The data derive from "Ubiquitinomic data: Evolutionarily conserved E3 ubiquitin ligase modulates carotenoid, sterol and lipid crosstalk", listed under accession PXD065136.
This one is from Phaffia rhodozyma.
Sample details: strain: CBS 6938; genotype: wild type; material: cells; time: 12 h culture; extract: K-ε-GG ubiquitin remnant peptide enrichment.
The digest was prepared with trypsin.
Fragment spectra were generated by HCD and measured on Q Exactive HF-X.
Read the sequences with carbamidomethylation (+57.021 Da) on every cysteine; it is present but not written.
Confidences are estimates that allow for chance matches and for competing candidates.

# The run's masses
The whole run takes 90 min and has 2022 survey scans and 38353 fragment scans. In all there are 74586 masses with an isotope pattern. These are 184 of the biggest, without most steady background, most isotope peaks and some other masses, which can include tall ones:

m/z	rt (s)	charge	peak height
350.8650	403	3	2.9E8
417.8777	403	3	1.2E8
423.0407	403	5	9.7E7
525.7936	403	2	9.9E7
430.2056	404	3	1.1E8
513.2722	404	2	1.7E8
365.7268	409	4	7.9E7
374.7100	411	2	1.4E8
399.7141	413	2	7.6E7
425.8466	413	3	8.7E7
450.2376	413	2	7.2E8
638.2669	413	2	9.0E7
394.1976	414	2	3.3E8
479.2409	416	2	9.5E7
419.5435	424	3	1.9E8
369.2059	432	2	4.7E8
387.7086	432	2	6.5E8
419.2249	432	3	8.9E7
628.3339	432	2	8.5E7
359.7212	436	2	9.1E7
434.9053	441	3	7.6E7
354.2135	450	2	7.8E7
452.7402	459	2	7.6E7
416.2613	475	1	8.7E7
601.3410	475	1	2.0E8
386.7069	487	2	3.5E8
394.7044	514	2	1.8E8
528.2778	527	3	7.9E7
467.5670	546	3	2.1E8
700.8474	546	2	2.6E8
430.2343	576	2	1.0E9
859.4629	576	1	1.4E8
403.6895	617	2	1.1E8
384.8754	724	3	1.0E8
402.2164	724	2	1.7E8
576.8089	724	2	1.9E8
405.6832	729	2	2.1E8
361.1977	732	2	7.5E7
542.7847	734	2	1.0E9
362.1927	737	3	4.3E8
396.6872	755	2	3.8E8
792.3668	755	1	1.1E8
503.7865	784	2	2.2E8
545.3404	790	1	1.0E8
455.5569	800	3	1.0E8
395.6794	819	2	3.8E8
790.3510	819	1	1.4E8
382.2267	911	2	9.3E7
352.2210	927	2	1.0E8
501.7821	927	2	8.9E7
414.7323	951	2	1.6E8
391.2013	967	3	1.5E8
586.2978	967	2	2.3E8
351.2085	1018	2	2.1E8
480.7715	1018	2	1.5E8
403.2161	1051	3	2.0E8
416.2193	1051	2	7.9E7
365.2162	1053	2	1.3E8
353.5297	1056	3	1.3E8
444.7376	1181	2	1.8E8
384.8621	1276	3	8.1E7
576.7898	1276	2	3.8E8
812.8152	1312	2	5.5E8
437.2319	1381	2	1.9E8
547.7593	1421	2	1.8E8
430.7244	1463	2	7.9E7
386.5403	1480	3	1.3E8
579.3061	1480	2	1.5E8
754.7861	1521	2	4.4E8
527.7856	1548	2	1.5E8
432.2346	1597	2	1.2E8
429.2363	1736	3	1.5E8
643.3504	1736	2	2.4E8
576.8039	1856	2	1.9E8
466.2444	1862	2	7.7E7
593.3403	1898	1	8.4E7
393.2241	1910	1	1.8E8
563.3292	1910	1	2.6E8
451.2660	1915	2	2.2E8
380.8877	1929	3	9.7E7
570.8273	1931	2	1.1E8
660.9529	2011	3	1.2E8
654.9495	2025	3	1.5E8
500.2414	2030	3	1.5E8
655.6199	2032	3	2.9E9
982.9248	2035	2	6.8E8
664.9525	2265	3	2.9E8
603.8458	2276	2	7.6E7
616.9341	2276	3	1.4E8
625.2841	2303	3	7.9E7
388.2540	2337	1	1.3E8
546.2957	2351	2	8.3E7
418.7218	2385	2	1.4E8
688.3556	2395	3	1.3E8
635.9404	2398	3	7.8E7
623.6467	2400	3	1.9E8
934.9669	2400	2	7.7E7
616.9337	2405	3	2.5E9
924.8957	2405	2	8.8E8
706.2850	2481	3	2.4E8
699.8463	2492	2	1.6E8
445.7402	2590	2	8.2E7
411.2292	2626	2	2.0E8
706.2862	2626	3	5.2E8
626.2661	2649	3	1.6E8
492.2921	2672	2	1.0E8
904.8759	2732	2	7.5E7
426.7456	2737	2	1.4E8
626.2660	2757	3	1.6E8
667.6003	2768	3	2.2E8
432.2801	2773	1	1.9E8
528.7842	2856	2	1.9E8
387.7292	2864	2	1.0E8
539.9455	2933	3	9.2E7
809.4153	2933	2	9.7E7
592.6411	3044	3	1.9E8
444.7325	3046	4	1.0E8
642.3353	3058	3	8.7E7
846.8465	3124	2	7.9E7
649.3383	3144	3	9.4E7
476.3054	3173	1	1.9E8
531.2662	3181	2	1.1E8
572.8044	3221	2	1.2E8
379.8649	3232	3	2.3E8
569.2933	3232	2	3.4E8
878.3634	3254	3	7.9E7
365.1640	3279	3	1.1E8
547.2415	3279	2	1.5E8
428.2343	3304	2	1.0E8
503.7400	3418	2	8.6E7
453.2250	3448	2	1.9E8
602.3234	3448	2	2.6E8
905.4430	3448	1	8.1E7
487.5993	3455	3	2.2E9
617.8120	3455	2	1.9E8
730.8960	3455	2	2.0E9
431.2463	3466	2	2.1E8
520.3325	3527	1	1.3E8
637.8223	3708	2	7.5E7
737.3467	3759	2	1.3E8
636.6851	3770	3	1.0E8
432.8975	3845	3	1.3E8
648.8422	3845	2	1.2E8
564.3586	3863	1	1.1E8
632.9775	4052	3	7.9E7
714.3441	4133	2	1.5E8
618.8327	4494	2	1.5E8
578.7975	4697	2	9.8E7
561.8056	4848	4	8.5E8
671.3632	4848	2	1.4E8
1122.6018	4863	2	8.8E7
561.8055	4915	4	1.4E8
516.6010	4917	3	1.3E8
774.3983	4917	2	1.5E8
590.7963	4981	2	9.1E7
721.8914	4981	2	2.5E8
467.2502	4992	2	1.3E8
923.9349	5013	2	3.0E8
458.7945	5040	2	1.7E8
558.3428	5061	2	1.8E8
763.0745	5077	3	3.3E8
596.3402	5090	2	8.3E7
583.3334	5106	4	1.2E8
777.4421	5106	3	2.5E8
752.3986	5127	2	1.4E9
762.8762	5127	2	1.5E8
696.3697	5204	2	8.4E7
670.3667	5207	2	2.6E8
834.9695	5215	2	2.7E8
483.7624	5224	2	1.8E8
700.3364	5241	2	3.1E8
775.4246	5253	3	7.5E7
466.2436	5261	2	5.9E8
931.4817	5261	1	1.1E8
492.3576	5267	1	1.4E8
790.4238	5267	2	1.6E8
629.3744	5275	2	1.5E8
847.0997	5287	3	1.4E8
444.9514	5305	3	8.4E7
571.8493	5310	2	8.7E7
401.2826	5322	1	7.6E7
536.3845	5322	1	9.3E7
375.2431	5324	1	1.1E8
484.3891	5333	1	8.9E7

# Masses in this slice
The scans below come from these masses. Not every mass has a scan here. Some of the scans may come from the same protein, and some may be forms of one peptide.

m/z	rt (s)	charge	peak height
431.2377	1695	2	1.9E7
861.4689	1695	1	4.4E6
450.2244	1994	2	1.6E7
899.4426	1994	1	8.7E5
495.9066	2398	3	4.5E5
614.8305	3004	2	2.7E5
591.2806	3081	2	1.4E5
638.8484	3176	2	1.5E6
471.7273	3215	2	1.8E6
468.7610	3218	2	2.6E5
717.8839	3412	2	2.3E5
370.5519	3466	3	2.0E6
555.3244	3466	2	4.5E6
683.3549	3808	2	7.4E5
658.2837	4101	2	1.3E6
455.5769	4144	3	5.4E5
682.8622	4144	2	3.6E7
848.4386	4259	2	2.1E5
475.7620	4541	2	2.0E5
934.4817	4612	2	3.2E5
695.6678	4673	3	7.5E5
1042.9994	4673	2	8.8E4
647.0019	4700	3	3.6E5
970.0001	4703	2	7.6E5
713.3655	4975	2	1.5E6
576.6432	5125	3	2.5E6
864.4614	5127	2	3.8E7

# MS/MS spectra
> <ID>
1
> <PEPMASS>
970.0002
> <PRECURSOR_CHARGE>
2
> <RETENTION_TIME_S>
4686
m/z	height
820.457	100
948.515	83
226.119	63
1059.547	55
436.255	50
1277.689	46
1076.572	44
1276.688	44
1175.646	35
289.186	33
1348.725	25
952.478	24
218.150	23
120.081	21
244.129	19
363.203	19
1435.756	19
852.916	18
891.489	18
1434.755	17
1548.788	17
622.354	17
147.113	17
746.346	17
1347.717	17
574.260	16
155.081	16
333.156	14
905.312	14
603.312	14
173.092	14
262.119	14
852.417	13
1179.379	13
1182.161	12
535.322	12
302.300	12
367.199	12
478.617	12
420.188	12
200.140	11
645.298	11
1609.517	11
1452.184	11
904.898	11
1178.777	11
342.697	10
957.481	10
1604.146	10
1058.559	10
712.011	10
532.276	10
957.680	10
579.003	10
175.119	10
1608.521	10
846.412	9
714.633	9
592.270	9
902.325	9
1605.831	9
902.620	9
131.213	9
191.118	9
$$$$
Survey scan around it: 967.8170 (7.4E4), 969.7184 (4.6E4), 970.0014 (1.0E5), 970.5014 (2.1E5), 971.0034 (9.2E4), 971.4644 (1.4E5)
Interpretation: ATAFNSATVQGAPTSVFAAK (99%)
Marked peaks: y8 = 820.457; y10 = 948.515; b3-H2O = 226.119; y11-NH3 = 1059.547; y4 = 436.255; y13 M+1 = 1277.689; y11 = 1076.572; y13 = 1276.688; y12 = 1175.646; y3 = 289.186; y14 M+1 = 1348.725; y2 = 218.150; immonium F = 120.081; b3 = 244.129; y15 M+1 = 1435.756; y9 = 891.489; y15 = 1434.755; y16 = 1548.788; y6 = 622.354; y1 = 147.113; b8-H2O = 746.346; y14 = 1347.717; b6-H2O = 574.260; b2-H2O = 155.081; internal AFN = 333.156; internal PTSVFA = 603.312; b2 = 173.092; internal FN = 262.119; y5 = 535.322; internal AFNS = 420.188; y2-H2O = 200.140; b7-H2O = 645.298; y11-H2O = 1058.559; internal PTSVF = 532.276; b6 = 592.270

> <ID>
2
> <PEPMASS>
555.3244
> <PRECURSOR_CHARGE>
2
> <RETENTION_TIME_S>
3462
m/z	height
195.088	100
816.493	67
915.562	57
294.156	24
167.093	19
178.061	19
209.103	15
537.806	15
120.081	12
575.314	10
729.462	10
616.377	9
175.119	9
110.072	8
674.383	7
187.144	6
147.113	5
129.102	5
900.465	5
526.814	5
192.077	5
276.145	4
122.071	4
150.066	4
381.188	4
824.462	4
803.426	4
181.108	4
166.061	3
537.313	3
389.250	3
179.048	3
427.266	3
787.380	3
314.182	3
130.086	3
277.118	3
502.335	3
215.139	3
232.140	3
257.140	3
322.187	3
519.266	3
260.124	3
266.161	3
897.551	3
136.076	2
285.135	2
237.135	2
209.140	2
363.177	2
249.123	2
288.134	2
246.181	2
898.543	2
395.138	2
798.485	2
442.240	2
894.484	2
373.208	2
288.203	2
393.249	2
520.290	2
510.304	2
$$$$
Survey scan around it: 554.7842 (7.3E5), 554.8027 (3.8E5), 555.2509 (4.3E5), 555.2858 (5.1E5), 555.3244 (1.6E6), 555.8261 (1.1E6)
Interpretation: GHVSLNLTLR (99%)
Marked peaks: b2 = 195.088; y7 = 816.493; y8 = 915.562; b3 = 294.156; a2 = 167.093; y6 = 729.462; y5 = 616.377; y1 = 175.119; immonium H = 110.072; internal LT-CO = 187.144; y9^2+ = 526.814; b3-H2O = 276.145; b4 = 381.188; y3 = 389.250; y4 = 502.335; internal LT = 215.139; a3 = 266.161; y8-H2O = 897.551; internal HV = 237.135; internal HV-CO = 209.140; b4-H2O = 363.177; y8-NH3 = 898.543; y7-H2O = 798.485; y2 = 288.203
Apparently also in the isolation window: AHICSFFVK, 2+, precursor 554.78. Ions: y1 = 147.113; b2 = 209.103; y2 = 246.181; b3 = 322.187; y3 = 393.249; y6 = 787.380; y7 = 900.465

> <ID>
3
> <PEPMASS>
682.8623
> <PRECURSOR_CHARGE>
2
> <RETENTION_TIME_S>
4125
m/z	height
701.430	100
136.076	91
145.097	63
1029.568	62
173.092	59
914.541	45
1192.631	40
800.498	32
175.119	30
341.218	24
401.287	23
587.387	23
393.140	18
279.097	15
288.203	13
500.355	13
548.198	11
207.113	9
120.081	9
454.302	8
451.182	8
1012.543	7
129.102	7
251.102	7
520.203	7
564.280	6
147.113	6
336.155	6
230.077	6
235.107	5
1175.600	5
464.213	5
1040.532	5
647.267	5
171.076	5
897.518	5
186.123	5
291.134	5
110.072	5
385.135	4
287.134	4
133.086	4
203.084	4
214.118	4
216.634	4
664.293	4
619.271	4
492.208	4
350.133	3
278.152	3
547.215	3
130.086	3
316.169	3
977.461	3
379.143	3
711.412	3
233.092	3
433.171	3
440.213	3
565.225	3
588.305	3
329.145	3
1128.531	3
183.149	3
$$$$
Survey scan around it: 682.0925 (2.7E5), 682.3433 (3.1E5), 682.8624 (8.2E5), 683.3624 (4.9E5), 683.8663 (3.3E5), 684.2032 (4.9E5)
Interpretation: TAYDNVNSVLIR (99%)
Marked peaks: y6 = 701.430; immonium Y = 136.076; a2 = 145.097; y9 = 1029.568; b2 = 173.092; y8 = 914.541; y10 = 1192.631; y7 = 800.498; y1 = 175.119; y3 = 401.287; y5 = 587.387; internal YDN = 393.140; internal YD = 279.097; y2 = 288.203; y4 = 500.355; b5-NH3 = 548.198; internal AY-CO = 207.113; b4 = 451.182; y9-NH3 = 1012.543; internal YD-CO = 251.102; b3 = 336.155; internal DN = 230.077; internal AY = 235.107; y10-NH3 = 1175.600; b6-NH3 = 647.267; y8-NH3 = 897.518; internal NV-CO = 186.123; internal NV = 214.118; b6 = 664.293; internal YDNV = 492.208; internal AYD = 350.133; b5-H2O = 547.215; b4-H2O = 433.171; b5 = 565.225; y10-NH3^2+ = 588.305; internal DNV = 329.145

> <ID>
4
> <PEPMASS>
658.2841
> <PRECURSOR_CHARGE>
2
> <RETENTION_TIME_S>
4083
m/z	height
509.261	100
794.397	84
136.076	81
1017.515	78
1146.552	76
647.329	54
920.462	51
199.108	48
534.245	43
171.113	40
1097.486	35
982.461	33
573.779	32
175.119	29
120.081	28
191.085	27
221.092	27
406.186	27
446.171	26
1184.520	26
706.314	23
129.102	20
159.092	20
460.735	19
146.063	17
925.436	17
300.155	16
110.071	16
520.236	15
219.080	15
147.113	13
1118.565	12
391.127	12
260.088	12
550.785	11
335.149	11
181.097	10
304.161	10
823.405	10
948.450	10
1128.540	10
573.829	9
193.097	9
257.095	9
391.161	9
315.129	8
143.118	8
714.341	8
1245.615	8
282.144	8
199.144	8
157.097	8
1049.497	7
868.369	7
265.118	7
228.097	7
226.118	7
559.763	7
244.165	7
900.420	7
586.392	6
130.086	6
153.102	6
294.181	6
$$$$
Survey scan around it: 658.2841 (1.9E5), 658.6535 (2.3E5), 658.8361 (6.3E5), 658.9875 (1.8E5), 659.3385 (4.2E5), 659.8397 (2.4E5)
Interpretation: MSDGMFLQACR (99%)
Marked peaks: y6 = 794.397; y5 = 647.329; y4 = 534.245; y9 = 1097.486; y8 = 982.461; y1 = 175.119; immonium F = 120.081; a2 = 191.085; y3 = 406.186; y10 = 1184.520; y7 = 925.436; b2 = 219.080; b4 = 391.127; internal SDG = 260.088; y2 = 335.149
Apparently also in the isolation window: TPTPPGQWTGFK, 2+, precursor 658.84. Ions: y1 = 147.113; b2 = 199.108; y2 = 294.181; b3 = 300.155; y7 = 823.405; y8 = 920.462; y9 = 1017.515; y10 = 1118.565

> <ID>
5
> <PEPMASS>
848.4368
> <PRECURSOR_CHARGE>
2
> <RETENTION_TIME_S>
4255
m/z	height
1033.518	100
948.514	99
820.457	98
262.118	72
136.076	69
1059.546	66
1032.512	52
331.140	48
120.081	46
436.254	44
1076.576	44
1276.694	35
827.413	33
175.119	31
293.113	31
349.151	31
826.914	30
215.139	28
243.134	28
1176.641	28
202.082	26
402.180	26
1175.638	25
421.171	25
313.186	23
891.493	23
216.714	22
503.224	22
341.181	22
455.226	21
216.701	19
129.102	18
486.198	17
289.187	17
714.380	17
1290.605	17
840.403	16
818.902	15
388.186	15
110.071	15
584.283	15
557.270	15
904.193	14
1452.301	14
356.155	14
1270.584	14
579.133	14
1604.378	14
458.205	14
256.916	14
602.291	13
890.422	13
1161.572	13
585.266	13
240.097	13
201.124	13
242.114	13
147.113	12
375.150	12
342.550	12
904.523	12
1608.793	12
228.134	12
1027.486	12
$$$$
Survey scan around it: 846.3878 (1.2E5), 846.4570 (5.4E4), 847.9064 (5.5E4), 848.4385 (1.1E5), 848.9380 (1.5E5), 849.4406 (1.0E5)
Compared with scan 1, this peptide measures about 243.13 Da lighter. The peaks in common include scan 1's y3, y4, y8, y9, y10, y11, y12 and y13. Moved by the same mass: that scan's b6 to 349.151 (b3 here).
Interpretation: FNSATVQGAPTSVFAAK (99%)
Marked peaks: y10 = 948.514; y8 = 820.457; b2 = 262.118; y11-NH3 = 1059.546; b3-H2O = 331.140; immonium F = 120.081; y4 = 436.254; y11 = 1076.576; y13 = 1276.694; b3 = 349.151; y12 M+1 = 1176.641; internal NS = 202.082; b4-H2O = 402.180; y12 = 1175.638; y9 = 891.493; b5-H2O = 503.224; y1-H2O = 129.102; y3 = 289.187; b6-H2O = 602.291; y2-NH3 = 201.124; y1 = 147.113; internal VQ = 228.134

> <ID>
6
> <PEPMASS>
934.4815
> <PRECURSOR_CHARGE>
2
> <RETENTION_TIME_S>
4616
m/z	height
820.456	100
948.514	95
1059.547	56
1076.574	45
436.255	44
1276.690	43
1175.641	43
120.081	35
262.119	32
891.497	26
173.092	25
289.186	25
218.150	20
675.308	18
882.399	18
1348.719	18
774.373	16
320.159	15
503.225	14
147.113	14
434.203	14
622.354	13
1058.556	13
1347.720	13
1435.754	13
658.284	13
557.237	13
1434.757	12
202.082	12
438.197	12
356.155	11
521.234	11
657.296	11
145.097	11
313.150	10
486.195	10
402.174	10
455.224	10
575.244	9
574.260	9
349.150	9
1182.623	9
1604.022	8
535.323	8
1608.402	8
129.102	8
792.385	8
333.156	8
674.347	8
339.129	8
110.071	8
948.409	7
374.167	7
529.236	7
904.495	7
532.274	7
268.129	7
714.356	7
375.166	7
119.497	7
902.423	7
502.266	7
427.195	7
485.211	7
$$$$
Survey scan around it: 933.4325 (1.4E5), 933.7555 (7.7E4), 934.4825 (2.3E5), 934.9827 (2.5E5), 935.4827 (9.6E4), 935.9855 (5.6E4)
Against scan 1, this peptide measures about 71.04 Da lighter. The peaks in common include scan 1's y8, y9, y10, y11, y12, y13, y14 and y15. Moved by the same mass: scan 1's b3 to 173.092 (b2 here), b6 to 521.234 (b5 here).
Interpretation: TAFNSATVQGAPTSVFAAK (99%)
Marked peaks: y8 = 820.456; y10 = 948.514; y11-NH3 = 1059.547; y11 = 1076.574; y4 = 436.255; y13 = 1276.690; y12 = 1175.641; immonium F = 120.081; internal FN = 262.119; y9 = 891.497; b2 = 173.092; y3 = 289.186; y2 = 218.150; b7-H2O = 675.308; y14 M+1 = 1348.719; b8-H2O = 774.373; b3 = 320.159; b5-H2O = 503.225; y1 = 147.113; b4 = 434.203; y6 = 622.354; y11-H2O = 1058.556; y14 = 1347.720; y15 M+1 = 1435.754; y15 = 1434.757; internal NS = 202.082; b5 = 521.234; a2 = 145.097; b6-NH3 = 575.244; b6-H2O = 574.260; internal FNS = 349.150; y5 = 535.323; y1-H2O = 129.102; b8 = 792.385; internal AFN = 333.156; internal NSAT = 374.167; internal PTSVF = 532.274

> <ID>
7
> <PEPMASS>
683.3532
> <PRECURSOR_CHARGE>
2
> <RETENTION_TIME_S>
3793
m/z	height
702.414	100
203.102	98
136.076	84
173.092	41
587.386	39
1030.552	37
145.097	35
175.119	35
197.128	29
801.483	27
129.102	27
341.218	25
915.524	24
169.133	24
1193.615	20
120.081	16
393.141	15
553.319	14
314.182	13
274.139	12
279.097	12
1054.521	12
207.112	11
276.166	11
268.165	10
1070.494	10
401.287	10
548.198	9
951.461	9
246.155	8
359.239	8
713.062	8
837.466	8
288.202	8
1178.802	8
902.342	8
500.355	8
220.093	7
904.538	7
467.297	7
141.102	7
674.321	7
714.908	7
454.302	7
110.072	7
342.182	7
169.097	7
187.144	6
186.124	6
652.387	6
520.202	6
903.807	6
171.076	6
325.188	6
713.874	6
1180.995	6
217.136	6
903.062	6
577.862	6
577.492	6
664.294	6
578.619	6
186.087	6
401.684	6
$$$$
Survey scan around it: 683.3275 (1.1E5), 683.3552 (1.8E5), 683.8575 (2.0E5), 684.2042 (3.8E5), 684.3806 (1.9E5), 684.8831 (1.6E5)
Compared with scan 3, this peptide measures about 0.98 Da heavier. The peaks in common include that scan's b2, b6, y1, y2, y3, y4 and y5. Shifted by that mass: that scan's y6 to 702.414, y7 to 801.483, y8 to 915.524, y9 to 1030.552, y10 to 1193.615.
Interpretation: TAYDNVN[+0.9840]SVLIR (99%)
Marked peaks: y6 = 702.414; immonium Y = 136.076; b2 = 173.092; y5 = 587.386; y9 = 1030.552; a2 = 145.097; y1 = 175.119; y7 = 801.483; y8 = 915.524; y10 = 1193.615; internal YDN = 393.141; internal YD = 279.097; y3 = 401.287; b5-NH3 = 548.198; y2 = 288.202; y4 = 500.355; b6 = 664.294

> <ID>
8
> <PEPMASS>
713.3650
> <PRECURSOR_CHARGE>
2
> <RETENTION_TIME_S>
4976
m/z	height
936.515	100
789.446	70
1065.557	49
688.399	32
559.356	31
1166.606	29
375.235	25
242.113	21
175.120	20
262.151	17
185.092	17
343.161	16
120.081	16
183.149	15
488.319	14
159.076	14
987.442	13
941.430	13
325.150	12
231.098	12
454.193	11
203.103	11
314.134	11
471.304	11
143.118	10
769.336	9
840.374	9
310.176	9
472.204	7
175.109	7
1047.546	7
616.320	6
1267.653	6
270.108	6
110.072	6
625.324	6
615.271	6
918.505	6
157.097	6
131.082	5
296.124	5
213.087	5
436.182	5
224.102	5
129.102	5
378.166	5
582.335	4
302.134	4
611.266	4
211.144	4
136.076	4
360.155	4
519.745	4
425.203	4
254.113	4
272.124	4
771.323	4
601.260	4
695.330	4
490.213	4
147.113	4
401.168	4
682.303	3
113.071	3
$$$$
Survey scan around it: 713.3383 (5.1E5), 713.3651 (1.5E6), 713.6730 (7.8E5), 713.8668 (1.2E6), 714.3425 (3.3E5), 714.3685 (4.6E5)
Interpretation: ASTTEFTEAILSR (99%)
Marked peaks: y8 = 936.515; y7 = 789.446; y9 = 1065.557; y6 = 688.399; y5 = 559.356; y10 = 1166.606; y3 = 375.235; b3-H2O = 242.113; y1 = 175.120; y2 = 262.151; internal TT-H2O = 185.092; b4-H2O = 343.161; immonium F = 120.081; y4 = 488.319; b2 = 159.076; internal TE = 231.098; internal TT = 203.103; b5-H2O = 472.204; internal TT-CO = 175.109; y9-H2O = 1047.546; y11 = 1267.653; y11-H2O^2+ = 625.324; y8-H2O = 918.505; a2 = 131.082; internal TE-H2O = 213.087; internal TEF = 378.166; internal TEA = 302.134; internal TEF-H2O = 360.155; b5 = 490.213
Apparently also in the isolation window: GICFHPTQPIFASAADDYK, 3+, precursor 713.34. Ions: y1 = 147.113; y2 = 310.176; y3 = 425.203; y5 = 611.266; b5 = 615.271; y6 = 682.303; y7 = 769.336; y8 = 840.374; b8 = 941.430; y9 = 987.442

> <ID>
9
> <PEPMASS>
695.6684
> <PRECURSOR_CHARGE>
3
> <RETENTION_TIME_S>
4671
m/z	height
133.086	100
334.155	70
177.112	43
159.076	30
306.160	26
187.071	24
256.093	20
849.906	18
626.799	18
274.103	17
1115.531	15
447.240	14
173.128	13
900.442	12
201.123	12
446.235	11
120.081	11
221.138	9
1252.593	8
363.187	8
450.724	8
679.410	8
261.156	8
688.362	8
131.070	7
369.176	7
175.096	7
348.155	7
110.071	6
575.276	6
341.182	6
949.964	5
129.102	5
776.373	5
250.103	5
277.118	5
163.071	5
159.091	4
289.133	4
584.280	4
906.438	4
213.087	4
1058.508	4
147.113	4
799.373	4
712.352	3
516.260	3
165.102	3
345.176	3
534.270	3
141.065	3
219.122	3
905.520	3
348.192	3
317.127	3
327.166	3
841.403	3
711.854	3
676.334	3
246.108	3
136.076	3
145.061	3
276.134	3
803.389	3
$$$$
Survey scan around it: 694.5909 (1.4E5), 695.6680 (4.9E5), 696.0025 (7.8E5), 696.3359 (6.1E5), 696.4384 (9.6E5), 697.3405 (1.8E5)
Interpretation: DASIFEAVHGSAPDIEGQNK (99%)
Marked peaks: a2 = 159.076; b2 = 187.071; b3-H2O = 256.093; y16^2+ = 849.906; y12^2+ = 626.799; b3 = 274.103; y11 = 1115.531; y8 = 900.442; y4 = 446.235; immonium F = 120.081; y12 = 1252.593; y8^2+ = 450.724; y2 = 261.156; y6 = 688.362; b4-H2O = 369.176; internal FEA = 348.155; immonium H = 110.071; y5 = 575.276; y18^2+ = 949.964; y1-H2O = 129.102; y15^2+ = 776.373; b12-H2O^2+ = 584.280; y10 = 1058.508; y1 = 147.113; y14^2+ M+1 = 712.352; internal SIF = 348.192; y14^2+ = 711.854; y13^2+ = 676.334; a3 = 246.108; y7 = 803.389

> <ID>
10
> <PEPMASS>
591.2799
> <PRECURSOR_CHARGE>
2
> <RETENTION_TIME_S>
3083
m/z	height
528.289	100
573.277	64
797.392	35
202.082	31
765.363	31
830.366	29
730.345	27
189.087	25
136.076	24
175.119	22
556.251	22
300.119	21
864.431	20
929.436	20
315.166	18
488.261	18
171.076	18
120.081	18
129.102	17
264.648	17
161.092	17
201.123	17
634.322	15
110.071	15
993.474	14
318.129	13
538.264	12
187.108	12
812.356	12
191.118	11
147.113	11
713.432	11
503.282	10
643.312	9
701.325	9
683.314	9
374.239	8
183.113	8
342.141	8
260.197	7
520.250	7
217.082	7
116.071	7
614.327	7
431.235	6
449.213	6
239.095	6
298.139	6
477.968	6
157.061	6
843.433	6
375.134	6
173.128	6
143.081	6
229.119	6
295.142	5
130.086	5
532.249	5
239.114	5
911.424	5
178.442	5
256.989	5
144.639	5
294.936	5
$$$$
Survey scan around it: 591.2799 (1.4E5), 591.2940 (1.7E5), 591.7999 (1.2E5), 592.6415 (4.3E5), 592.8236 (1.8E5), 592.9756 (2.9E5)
Interpretation: TSEVMMENLK (99%)
Marked peaks: y6 = 765.363; b2 = 189.087; b3-H2O = 300.119; y7 = 864.431; b2-H2O = 171.076; y1-H2O = 129.102; a2 = 161.092; y5 = 634.322; y8 = 993.474; b3 = 318.129; y1 = 147.113; y4 = 503.282; y3 = 374.239; y2 = 260.197; internal MEN = 375.134; y1-NH3 = 130.086
Apparently also in the isolation window: EVTHAYEVLSDPQQR, 3+, precursor 591.29. Ions: y1 = 175.119; b2 = 229.119; y3 = 431.235; y4 = 528.289; b5 = 538.264; y5 = 643.312; b6 = 701.325; y6 = 730.345; b7 = 830.366; y7 = 843.433; b8 = 929.436

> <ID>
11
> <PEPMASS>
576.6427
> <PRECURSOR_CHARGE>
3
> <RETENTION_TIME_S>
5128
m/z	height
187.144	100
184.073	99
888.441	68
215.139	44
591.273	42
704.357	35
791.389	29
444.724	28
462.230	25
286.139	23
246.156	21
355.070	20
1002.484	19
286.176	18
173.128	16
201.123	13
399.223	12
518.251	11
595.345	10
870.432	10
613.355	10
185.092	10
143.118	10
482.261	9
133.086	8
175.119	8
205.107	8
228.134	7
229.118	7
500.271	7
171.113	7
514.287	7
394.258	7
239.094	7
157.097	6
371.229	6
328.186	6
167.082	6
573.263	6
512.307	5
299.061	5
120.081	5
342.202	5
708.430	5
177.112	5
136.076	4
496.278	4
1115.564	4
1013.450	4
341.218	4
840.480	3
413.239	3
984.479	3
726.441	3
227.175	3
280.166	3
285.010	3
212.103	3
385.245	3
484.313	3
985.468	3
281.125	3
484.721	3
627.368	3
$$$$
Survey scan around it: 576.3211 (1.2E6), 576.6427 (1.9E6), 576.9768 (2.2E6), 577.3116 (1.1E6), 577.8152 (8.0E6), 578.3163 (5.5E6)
Interpretation: TLAVDLLNPSIESEAR (99%)
Marked peaks: a2 = 187.144; y8 = 888.441; b2 = 215.139; y5 = 591.273; y6 = 704.357; y7 = 791.389; y8^2+ = 444.724; y4 = 462.230; internal AVD = 286.139; y2 = 246.156; y9 = 1002.484; b3 = 286.176; internal SI-CO = 173.128; internal SI = 201.123; internal LAVD = 399.223; b6-H2O = 595.345; y8-H2O = 870.432; b6 = 613.355; internal PS = 185.092; internal AV-CO = 143.118; b5-H2O = 482.261; y1 = 175.119; internal LN = 228.134; internal DL = 229.118; b5 = 500.271; internal AV = 171.113; internal PS-CO = 157.097; internal VDL = 328.186; internal PS-H2O = 167.082; y5-H2O = 573.263; internal DLL = 342.202; b7-H2O = 708.430; y10 = 1115.564; internal LLN = 341.218; b8 = 840.480; y9-H2O = 984.479; b7 = 726.441; internal LL = 227.175; internal NP = 212.103; b4 = 385.245

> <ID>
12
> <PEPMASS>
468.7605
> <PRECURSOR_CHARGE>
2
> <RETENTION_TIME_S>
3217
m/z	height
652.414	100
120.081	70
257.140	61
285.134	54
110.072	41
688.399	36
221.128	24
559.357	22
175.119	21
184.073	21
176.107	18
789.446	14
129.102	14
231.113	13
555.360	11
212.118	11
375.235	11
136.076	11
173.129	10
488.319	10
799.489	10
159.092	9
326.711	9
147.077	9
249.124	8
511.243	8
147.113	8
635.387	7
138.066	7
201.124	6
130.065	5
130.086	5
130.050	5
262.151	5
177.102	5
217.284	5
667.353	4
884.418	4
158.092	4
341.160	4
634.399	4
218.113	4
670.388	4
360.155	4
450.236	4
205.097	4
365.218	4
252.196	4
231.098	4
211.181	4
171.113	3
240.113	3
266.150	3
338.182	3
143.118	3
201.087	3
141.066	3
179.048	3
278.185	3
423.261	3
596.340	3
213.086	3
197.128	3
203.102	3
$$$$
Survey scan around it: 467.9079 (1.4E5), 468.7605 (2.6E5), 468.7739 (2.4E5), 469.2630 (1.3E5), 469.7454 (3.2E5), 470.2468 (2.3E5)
Compared with scan 8, the neutral mass is about 489.21 Da lighter. Shared peaks include scan 8's y1, y2, y3, y4, y5, y6 and y7.
Interpretation: FTEAILSR (99%)
Marked peaks: immonium F = 120.081; y6 = 688.399; a2 = 221.128; y5 = 559.357; y1 = 175.119; y7 = 789.446; b2-H2O = 231.113; y3 = 375.235; y4 = 488.319; b2 = 249.124; y2 = 262.151; y1-NH3 = 158.092; y6-H2O = 670.388; b3-H2O = 360.155

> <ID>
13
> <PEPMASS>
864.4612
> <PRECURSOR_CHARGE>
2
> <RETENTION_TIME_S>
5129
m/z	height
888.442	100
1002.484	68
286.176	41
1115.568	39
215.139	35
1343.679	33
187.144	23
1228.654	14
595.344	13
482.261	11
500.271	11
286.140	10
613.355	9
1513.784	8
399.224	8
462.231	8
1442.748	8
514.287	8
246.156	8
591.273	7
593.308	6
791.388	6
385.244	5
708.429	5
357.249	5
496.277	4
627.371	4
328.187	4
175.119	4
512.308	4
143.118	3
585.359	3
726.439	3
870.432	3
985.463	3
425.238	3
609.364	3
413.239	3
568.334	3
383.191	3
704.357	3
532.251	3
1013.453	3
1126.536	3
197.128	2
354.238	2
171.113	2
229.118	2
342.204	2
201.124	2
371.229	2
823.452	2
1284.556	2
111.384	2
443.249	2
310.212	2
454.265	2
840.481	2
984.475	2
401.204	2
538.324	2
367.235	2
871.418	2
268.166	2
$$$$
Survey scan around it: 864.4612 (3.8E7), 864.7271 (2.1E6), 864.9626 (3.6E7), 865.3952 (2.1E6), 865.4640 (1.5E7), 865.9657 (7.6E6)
Same neutral mass as scan 11, in a different charge state and at about the same time. Recurring here: scan 11's y2, y4, y5, y6, y7, y8, y9 and y10.
Interpretation: TLAVDLLNPSIESEAR (99%)
Marked peaks: y8 = 888.442; y9 = 1002.484; b3 = 286.176; y10 = 1115.568; b2 = 215.139; y12 = 1343.679; a2 = 187.144; y11 = 1228.654; b6-H2O = 595.344; b5-H2O = 482.261; b5 = 500.271; internal AVD = 286.140; b6 = 613.355; y14 = 1513.784; internal LAVD = 399.224; y4 = 462.231; y13 = 1442.748; y2 = 246.156; y5 = 591.273; y7 = 791.388; b4 = 385.244; b7-H2O = 708.429; a4 = 357.249; internal VDL = 328.187; y1 = 175.119; internal AV-CO = 143.118; a6 = 585.359; b7 = 726.439; y8-H2O = 870.432; y9-NH3 = 985.463; y6 = 704.357; b2-H2O = 197.128; internal AV = 171.113; internal DL = 229.118; internal DLL = 342.204; internal SI = 201.124; b8-NH3 = 823.452; b8 = 840.481; y9-H2O = 984.475; b4-H2O = 367.235; y8-NH3 = 871.418; b3-H2O = 268.166

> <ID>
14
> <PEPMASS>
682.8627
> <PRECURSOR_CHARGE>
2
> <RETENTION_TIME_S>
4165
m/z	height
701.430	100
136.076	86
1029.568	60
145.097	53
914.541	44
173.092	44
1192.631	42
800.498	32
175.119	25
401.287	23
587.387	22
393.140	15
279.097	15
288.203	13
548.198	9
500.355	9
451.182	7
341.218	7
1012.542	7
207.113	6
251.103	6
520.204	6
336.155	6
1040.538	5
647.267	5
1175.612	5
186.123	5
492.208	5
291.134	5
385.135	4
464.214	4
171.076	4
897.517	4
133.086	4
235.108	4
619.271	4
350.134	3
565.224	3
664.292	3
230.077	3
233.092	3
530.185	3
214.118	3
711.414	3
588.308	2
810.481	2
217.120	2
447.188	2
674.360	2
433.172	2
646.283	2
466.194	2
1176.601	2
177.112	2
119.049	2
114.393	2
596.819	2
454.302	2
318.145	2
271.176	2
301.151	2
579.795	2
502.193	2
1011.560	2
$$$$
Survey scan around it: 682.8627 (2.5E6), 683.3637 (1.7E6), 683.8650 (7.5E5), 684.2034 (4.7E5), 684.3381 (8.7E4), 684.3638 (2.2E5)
The same precursor as scan 3. Shared peaks include scan 3's y3, y4, y5, y6, y7, y8, y9 and y10.
Interpretation: TAYDNVNSVLIR (99%)
Marked peaks: y6 = 701.430; immonium Y = 136.076; y9 = 1029.568; a2 = 145.097; y8 = 914.541; b2 = 173.092; y10 = 1192.631; y7 = 800.498; y1 = 175.119; y3 = 401.287; y5 = 587.387; internal YDN = 393.140; internal YD = 279.097; y2 = 288.203; b5-NH3 = 548.198; y4 = 500.355; b4 = 451.182; y9-NH3 = 1012.542; internal AY-CO = 207.113; internal YD-CO = 251.103; b3 = 336.155; b6-NH3 = 647.267; y10-NH3 = 1175.612; internal NV-CO = 186.123; internal YDNV = 492.208; y8-NH3 = 897.517; internal AY = 235.108; internal AYD = 350.134; b5 = 565.224; b6 = 664.292; internal DN = 230.077; internal NV = 214.118; y10-NH3^2+ = 588.308; b4-H2O = 433.172; b6-H2O = 646.283; y10^2+ = 596.819; b3-H2O = 318.145; y2-NH3 = 271.176; internal VNS = 301.151; y9-H2O = 1011.560

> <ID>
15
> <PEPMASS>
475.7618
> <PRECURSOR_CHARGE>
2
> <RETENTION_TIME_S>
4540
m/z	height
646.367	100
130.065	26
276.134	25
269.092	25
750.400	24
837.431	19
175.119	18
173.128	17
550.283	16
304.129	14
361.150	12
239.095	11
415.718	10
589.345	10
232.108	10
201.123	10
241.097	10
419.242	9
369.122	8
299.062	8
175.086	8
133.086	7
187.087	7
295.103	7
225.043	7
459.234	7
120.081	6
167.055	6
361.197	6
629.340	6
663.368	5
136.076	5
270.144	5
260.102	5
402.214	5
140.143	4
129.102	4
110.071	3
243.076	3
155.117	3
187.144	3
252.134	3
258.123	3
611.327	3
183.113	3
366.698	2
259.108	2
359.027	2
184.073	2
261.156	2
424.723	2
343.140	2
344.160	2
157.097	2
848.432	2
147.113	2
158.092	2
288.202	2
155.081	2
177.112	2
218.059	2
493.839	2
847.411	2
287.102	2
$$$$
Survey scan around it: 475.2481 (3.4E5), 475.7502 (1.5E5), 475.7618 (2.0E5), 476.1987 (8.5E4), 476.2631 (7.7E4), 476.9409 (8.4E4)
Interpretation: LSSLMMLR (99%)
Marked peaks: y6 = 750.400; y7 = 837.431; y1 = 175.119; a2 = 173.128; y4 = 550.283; b2 = 201.123; y3 = 419.242; y5 = 663.368; b3-H2O = 270.144; y3-NH3 = 402.214; b2-H2O = 183.113; y6-H2O^2+ = 366.698; y1-NH3 = 158.092; y2 = 288.202

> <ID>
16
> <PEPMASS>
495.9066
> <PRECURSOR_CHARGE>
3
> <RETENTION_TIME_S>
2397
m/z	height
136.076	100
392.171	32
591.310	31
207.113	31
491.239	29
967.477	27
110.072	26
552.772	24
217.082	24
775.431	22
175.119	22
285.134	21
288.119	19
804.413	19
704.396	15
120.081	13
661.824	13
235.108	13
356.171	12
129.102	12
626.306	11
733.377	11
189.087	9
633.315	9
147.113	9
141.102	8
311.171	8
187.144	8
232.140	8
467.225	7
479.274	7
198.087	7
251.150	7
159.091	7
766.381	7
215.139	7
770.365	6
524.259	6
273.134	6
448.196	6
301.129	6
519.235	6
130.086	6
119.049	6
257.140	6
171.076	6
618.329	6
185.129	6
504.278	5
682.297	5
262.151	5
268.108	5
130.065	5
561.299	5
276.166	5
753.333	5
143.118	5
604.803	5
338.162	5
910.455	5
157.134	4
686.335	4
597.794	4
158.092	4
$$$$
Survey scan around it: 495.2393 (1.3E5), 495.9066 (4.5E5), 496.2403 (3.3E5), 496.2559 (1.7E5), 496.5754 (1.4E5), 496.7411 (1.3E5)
Interpretation: YAFHYAK[+114.0429]VCGR (99%)
Marked peaks: immonium Y = 136.076; y3 = 392.171; a2 = 207.113; y4 = 491.239; y7 = 967.477; immonium H = 110.072; y8^2+ = 552.772; y1 = 175.119; internal FH = 285.134; y6 = 804.413; immonium F = 120.081; y10^2+ = 661.824; b2 = 235.108; internal AFH = 356.171; y9^2+ = 626.306; y5 = 733.377; y2 = 232.140; internal HY-CO = 273.134; internal FHY = 448.196; internal HY = 301.129; b4 = 519.235; internal FH-CO = 257.140; b5 = 682.297; b6 = 753.333; y1-NH3 = 158.092

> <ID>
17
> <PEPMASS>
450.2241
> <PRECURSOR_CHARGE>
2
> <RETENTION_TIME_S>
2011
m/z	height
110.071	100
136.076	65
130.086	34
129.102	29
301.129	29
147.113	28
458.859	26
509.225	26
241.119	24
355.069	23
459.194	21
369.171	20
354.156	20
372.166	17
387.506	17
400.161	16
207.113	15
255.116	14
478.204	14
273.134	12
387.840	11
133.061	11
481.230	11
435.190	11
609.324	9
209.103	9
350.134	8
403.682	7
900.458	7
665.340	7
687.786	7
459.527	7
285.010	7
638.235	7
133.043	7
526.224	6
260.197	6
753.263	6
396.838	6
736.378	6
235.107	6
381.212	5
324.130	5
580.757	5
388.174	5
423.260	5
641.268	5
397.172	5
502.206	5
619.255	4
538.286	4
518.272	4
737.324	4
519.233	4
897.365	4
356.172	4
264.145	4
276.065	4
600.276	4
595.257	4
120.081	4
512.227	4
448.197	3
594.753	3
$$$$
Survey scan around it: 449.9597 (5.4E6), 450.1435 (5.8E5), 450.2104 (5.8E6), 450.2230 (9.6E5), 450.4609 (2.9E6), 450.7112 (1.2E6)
Relative to scan 16, the neutral mass is about 586.26 Da lighter. Recurring here: that scan's b2 and b4. Moved by the same mass: scan 16's y5 to 147.113 (y1 here), y7 to 381.212 (y3 here).
Interpretation: YAFHYAK (95%)
Marked peaks: immonium H = 110.071; immonium Y = 136.076; y1-NH3 = 130.086; y1-H2O = 129.102; y1 = 147.113; a2 = 207.113; y5 = 665.340; y6 = 736.378; b2 = 235.107; y3 = 381.212; y4 = 518.272; b4 = 519.233; internal AFH = 356.172; immonium F = 120.081; internal FHY = 448.197
Apparently also in the isolation window: HYAHIDCPGHADYIK, 4+, precursor 449.96. Ions: y2 = 260.197; b2 = 301.129; b3 = 372.166; y3 = 423.260; b4 = 509.225; y4 = 538.286; y5 = 609.324; b7 = 897.365; y8 = 900.458

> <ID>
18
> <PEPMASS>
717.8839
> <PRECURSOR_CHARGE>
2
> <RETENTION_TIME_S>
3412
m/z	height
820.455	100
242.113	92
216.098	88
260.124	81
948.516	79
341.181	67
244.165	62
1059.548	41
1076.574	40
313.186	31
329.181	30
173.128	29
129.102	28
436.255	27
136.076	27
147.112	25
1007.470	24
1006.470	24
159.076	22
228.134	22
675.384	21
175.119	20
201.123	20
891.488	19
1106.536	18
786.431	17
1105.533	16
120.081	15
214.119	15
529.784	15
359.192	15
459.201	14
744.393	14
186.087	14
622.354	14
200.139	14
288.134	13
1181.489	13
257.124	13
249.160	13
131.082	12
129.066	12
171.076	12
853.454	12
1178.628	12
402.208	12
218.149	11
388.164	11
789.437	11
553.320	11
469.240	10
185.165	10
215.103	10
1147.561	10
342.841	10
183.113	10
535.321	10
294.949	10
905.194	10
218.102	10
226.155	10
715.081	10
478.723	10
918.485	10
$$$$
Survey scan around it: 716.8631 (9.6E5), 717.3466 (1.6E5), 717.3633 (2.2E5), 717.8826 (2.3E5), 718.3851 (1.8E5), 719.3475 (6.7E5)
Against scan 5, the neutral mass is about 261.11 Da lighter. Recurring here: that scan's y1, y4, y8, y9, y10 and y11.
Interpretation: SATVQGAPTSVFAAK (99%)
Marked peaks: y8 = 820.455; b3-H2O = 242.113; b3 = 260.124; y10 = 948.516; b4-H2O = 341.181; y11-NH3 = 1059.548; y11 = 1076.574; internal TVQ = 329.181; y1-H2O = 129.102; y4 = 436.255; y1 = 147.112; b2 = 159.076; internal VQ = 228.134; y2-NH3 = 201.123; y9 = 891.488; immonium F = 120.081; y11-H2O^2+ = 529.784; b4 = 359.192; internal QG = 186.087; y6 = 622.354; y2-H2O = 200.139; internal QGA = 257.124; a2 = 131.082; internal GA = 129.066; y2 = 218.149; b5-H2O = 469.240; y5 = 535.321

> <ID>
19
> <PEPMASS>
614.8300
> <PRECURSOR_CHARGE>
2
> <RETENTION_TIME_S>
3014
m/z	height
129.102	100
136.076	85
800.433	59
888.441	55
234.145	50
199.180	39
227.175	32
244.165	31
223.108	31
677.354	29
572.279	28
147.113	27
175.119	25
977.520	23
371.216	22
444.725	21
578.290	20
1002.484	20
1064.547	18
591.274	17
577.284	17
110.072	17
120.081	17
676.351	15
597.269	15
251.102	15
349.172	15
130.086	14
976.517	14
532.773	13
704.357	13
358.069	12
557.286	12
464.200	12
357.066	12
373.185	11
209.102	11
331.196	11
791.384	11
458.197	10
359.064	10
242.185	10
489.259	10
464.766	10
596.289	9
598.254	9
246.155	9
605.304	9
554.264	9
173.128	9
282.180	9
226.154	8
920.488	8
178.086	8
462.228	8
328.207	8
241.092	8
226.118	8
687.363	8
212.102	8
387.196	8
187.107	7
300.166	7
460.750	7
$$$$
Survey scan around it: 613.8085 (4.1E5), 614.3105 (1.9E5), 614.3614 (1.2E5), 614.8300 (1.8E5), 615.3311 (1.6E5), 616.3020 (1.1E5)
Compared with scan 11, the neutral mass is about 499.26 Da lighter. The peaks in common include that scan's y2, y4, y5, y6, y7, y8, y8^2+ and y9. Shifted by that mass: scan 11's b7 to 227.175 (b2 here).
Interpretation: LLNPSIESEAR (99%)
Marked peaks: y8 = 888.441; a2 = 199.180; b2 = 227.175; y1 = 175.119; y8^2+ = 444.725; y9 = 1002.484; y5 = 591.274; y6 = 704.357; y7 = 791.384; y2 = 246.155; y4 = 462.228; y7-H2O^2+ = 387.196

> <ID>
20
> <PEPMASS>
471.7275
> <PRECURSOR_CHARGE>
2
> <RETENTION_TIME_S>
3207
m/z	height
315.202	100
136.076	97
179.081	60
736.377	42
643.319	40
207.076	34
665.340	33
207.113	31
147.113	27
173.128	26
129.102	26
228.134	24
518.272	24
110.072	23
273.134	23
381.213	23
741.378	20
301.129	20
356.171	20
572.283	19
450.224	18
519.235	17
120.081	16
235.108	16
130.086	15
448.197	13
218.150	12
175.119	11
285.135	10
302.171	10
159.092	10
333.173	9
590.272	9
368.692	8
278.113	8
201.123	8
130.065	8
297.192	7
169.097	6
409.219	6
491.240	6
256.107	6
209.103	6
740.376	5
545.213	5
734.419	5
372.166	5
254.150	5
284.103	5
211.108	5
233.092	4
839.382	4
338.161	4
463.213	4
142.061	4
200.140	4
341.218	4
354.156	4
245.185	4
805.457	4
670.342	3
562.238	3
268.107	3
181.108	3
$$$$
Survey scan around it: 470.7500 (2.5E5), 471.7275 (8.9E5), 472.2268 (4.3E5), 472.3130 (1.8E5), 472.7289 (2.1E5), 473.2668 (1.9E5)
Compared with scan 17, this peptide measures about 43.01 Da heavier. The peaks in common include that scan's y1, y3, y4, y5 and y6. Shifted by that mass: scan 17's b2 to 278.113, b4 to 562.238.
Interpretation: [+43.0058]-YAFHYAK (85%)
Marked peaks: immonium Y = 136.076; a1 = 179.081; y6 = 736.377; b1 = 207.076; y5 = 665.340; internal YA-CO = 207.113; y1 = 147.113; y1-H2O = 129.102; y4 = 518.272; immonium H = 110.072; internal HY-CO = 273.134; y3 = 381.213; internal HY = 301.129; internal AFH = 356.171; internal AFHY = 519.235; immonium F = 120.081; internal YA = 235.108; y1-NH3 = 130.086; internal FHY = 448.197; y2 = 218.150; internal FH = 285.135; y5^2+ = 333.173; y6^2+ = 368.692; b2 = 278.113; y2-NH3 = 201.123; internal HYA = 372.166; parent-NH3^2+ = 463.213; y2-H2O = 200.140; b4 = 562.238

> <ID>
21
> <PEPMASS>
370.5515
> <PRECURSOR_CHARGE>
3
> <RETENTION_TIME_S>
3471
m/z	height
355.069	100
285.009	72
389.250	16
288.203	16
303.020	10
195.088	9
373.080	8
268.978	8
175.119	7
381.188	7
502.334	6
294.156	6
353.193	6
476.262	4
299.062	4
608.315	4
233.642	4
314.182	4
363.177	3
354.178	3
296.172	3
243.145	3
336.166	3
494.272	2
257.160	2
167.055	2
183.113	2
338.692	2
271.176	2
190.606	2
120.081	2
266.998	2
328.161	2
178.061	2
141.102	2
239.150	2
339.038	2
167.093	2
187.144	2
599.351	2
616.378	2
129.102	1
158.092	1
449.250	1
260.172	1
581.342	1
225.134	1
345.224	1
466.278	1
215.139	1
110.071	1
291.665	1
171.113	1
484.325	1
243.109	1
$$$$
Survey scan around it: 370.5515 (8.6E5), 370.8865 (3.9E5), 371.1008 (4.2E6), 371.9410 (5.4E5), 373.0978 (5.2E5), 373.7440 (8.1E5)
The same neutral mass as scan 2, in a different charge state and at about the same time. Recurring here: that scan's b2, b3, b4, y1, y2, y3, y4 and y5.
Interpretation: GHVSLNLTLR (99%)
Marked peaks: y3 = 389.250; y2 = 288.203; b2 = 195.088; y1 = 175.119; b4 = 381.188; y4 = 502.334; b3 = 294.156; a4 = 353.193; b5-H2O = 476.262; b6 = 608.315; b4-H2O = 363.177; b5 = 494.272; y2-NH3 = 271.176; a2 = 167.093; y5-NH3 = 599.351; y5 = 616.378; y1-NH3 = 158.092; a5 = 466.278; immonium H = 110.071; y4-H2O = 484.325

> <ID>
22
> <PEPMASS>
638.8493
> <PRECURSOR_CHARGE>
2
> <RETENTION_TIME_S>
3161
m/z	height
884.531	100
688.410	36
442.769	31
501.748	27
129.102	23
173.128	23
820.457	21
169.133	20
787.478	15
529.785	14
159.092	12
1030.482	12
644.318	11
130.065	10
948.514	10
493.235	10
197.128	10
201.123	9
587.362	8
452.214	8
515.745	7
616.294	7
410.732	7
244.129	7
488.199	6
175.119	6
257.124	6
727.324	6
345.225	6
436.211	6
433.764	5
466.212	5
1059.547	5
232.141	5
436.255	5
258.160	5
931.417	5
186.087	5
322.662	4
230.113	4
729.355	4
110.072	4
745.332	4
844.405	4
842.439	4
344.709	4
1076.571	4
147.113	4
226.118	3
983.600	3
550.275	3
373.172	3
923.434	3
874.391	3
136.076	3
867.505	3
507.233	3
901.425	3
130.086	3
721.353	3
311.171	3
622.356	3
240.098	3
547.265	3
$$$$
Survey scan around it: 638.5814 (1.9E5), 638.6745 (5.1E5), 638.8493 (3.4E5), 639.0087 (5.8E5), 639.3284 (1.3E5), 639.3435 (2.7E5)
Compared with scan 18, the neutral mass is about 158.07 Da lighter. The peaks in common include scan 18's y1, y4, y6, y8, y10 and y11. Shifted by that mass: scan 18's b4 to 201.123 (b2 here).
Interpretation: TVQGAPTSVFAAK (99%)
Marked peaks: y1-H2O = 129.102; a2 = 173.128; y8 = 820.457; y11-H2O^2+ = 529.785; y10 = 948.514; b2 = 201.123; y8^2+ = 410.732; b11 = 1059.547; y4 = 436.255; y11 = 1076.571; y1 = 147.113; y1-NH3 = 130.086; b3-H2O = 311.171; y6 = 622.356

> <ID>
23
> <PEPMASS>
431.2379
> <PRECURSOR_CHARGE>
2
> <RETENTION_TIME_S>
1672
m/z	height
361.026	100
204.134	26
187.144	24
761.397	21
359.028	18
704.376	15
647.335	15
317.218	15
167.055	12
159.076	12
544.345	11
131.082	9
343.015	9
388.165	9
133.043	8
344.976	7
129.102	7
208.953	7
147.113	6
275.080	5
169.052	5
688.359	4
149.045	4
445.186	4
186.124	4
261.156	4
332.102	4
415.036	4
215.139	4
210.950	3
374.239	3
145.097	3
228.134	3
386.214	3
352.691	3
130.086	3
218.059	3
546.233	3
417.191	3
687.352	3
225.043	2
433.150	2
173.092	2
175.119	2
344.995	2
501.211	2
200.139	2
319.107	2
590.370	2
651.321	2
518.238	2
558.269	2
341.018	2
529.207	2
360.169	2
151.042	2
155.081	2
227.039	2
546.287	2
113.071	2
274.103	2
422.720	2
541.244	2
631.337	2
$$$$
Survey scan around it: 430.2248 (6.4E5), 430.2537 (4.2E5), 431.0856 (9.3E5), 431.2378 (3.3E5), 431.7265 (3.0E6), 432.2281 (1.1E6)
Interpretation: TITGDLGGK (99%)
Marked peaks: y2 = 204.134; a2 = 187.144; y7 = 647.335; y1-H2O = 129.102; y1 = 147.113; y2-H2O = 186.124; y3 = 261.156; b2 = 215.139; y4 = 374.239; y1-NH3 = 130.086; y6 = 546.287; parent-NH3^2+ = 422.720
Apparently also in the isolation window: TGCNILGK, 2+, precursor 431.73. Ions: b2 = 159.076; y3 = 317.218; b3 = 319.107; b4 = 433.150; y5 = 544.345; b5 = 546.233; y6 = 704.376; y7 = 761.397

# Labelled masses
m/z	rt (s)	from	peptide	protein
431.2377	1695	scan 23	TITGDLGGK	IDH
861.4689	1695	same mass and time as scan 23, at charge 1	TITGDLGGK	IDH
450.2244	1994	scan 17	YAFHYAK	IDH
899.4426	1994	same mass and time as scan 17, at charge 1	YAFHYAK	IDH
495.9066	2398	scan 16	YAFHYAK[+114.0429]VCGR	IDH
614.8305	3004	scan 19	LLNPSIESEAR	40S ribosomal protein S27 (A0A0F7SQY3)
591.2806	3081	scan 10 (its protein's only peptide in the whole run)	TSEVMMENLK	Polyketide cyclase/dehydrase (A0A0F7SIE2) (rests on one peptide)
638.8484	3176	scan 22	TVQGAPTSVFAAK	IDH
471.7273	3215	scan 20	[+43.0058]-YAFHYAK	IDH
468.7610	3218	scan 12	FTEAILSR	IDH
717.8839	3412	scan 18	SATVQGAPTSVFAAK	IDH
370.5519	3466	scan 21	GHVSLNLTLR	IDH
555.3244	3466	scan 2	GHVSLNLTLR	IDH
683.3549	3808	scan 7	TAYDNVN[+0.9840]SVLIR	IDH
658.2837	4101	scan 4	MSDGMFLQACR	IDH
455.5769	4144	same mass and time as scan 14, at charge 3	TAYDNVNSVLIR	IDH
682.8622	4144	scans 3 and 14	TAYDNVNSVLIR	IDH
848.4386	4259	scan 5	FNSATVQGAPTSVFAAK	IDH
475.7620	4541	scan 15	LSSLMMLR	IDH
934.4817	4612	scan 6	TAFNSATVQGAPTSVFAAK	IDH
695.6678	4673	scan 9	DASIFEAVHGSAPDIEGQNK	IDH
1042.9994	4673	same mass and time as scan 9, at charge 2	DASIFEAVHGSAPDIEGQNK	IDH
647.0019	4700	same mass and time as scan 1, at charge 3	ATAFNSATVQGAPTSVFAAK	IDH
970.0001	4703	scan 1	ATAFNSATVQGAPTSVFAAK	IDH
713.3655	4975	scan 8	ASTTEFTEAILSR	IDH
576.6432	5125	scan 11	TLAVDLLNPSIESEAR	40S ribosomal protein S27 (A0A0F7SQY3)
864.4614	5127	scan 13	TLAVDLLNPSIESEAR	40S ribosomal protein S27 (A0A0F7SQY3)

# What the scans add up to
- Scans 1, 2, 3, 4, 5, 6, 7, 8, 9, 12, 14, 15, 16, 17, 18, 20, 21, 22 and 23: 15 peptides of Isocitrate dehydrogenase [NAD] subunit 2, mitochondrial (IDH, A0A0F7SJG1, Phaffia rhodozyma). These scans cover residues 22-41, 121-130, 150-161, 197-207, 221-231, 298-317, 325-332 and 356-377 of its 379 residues.
- Scans 11, 13 and 19: 2 peptides of 40S ribosomal protein S27 (A0A0F7SQY3, Phaffia rhodozyma). These scans cover residues 81-96 of its 162 residues.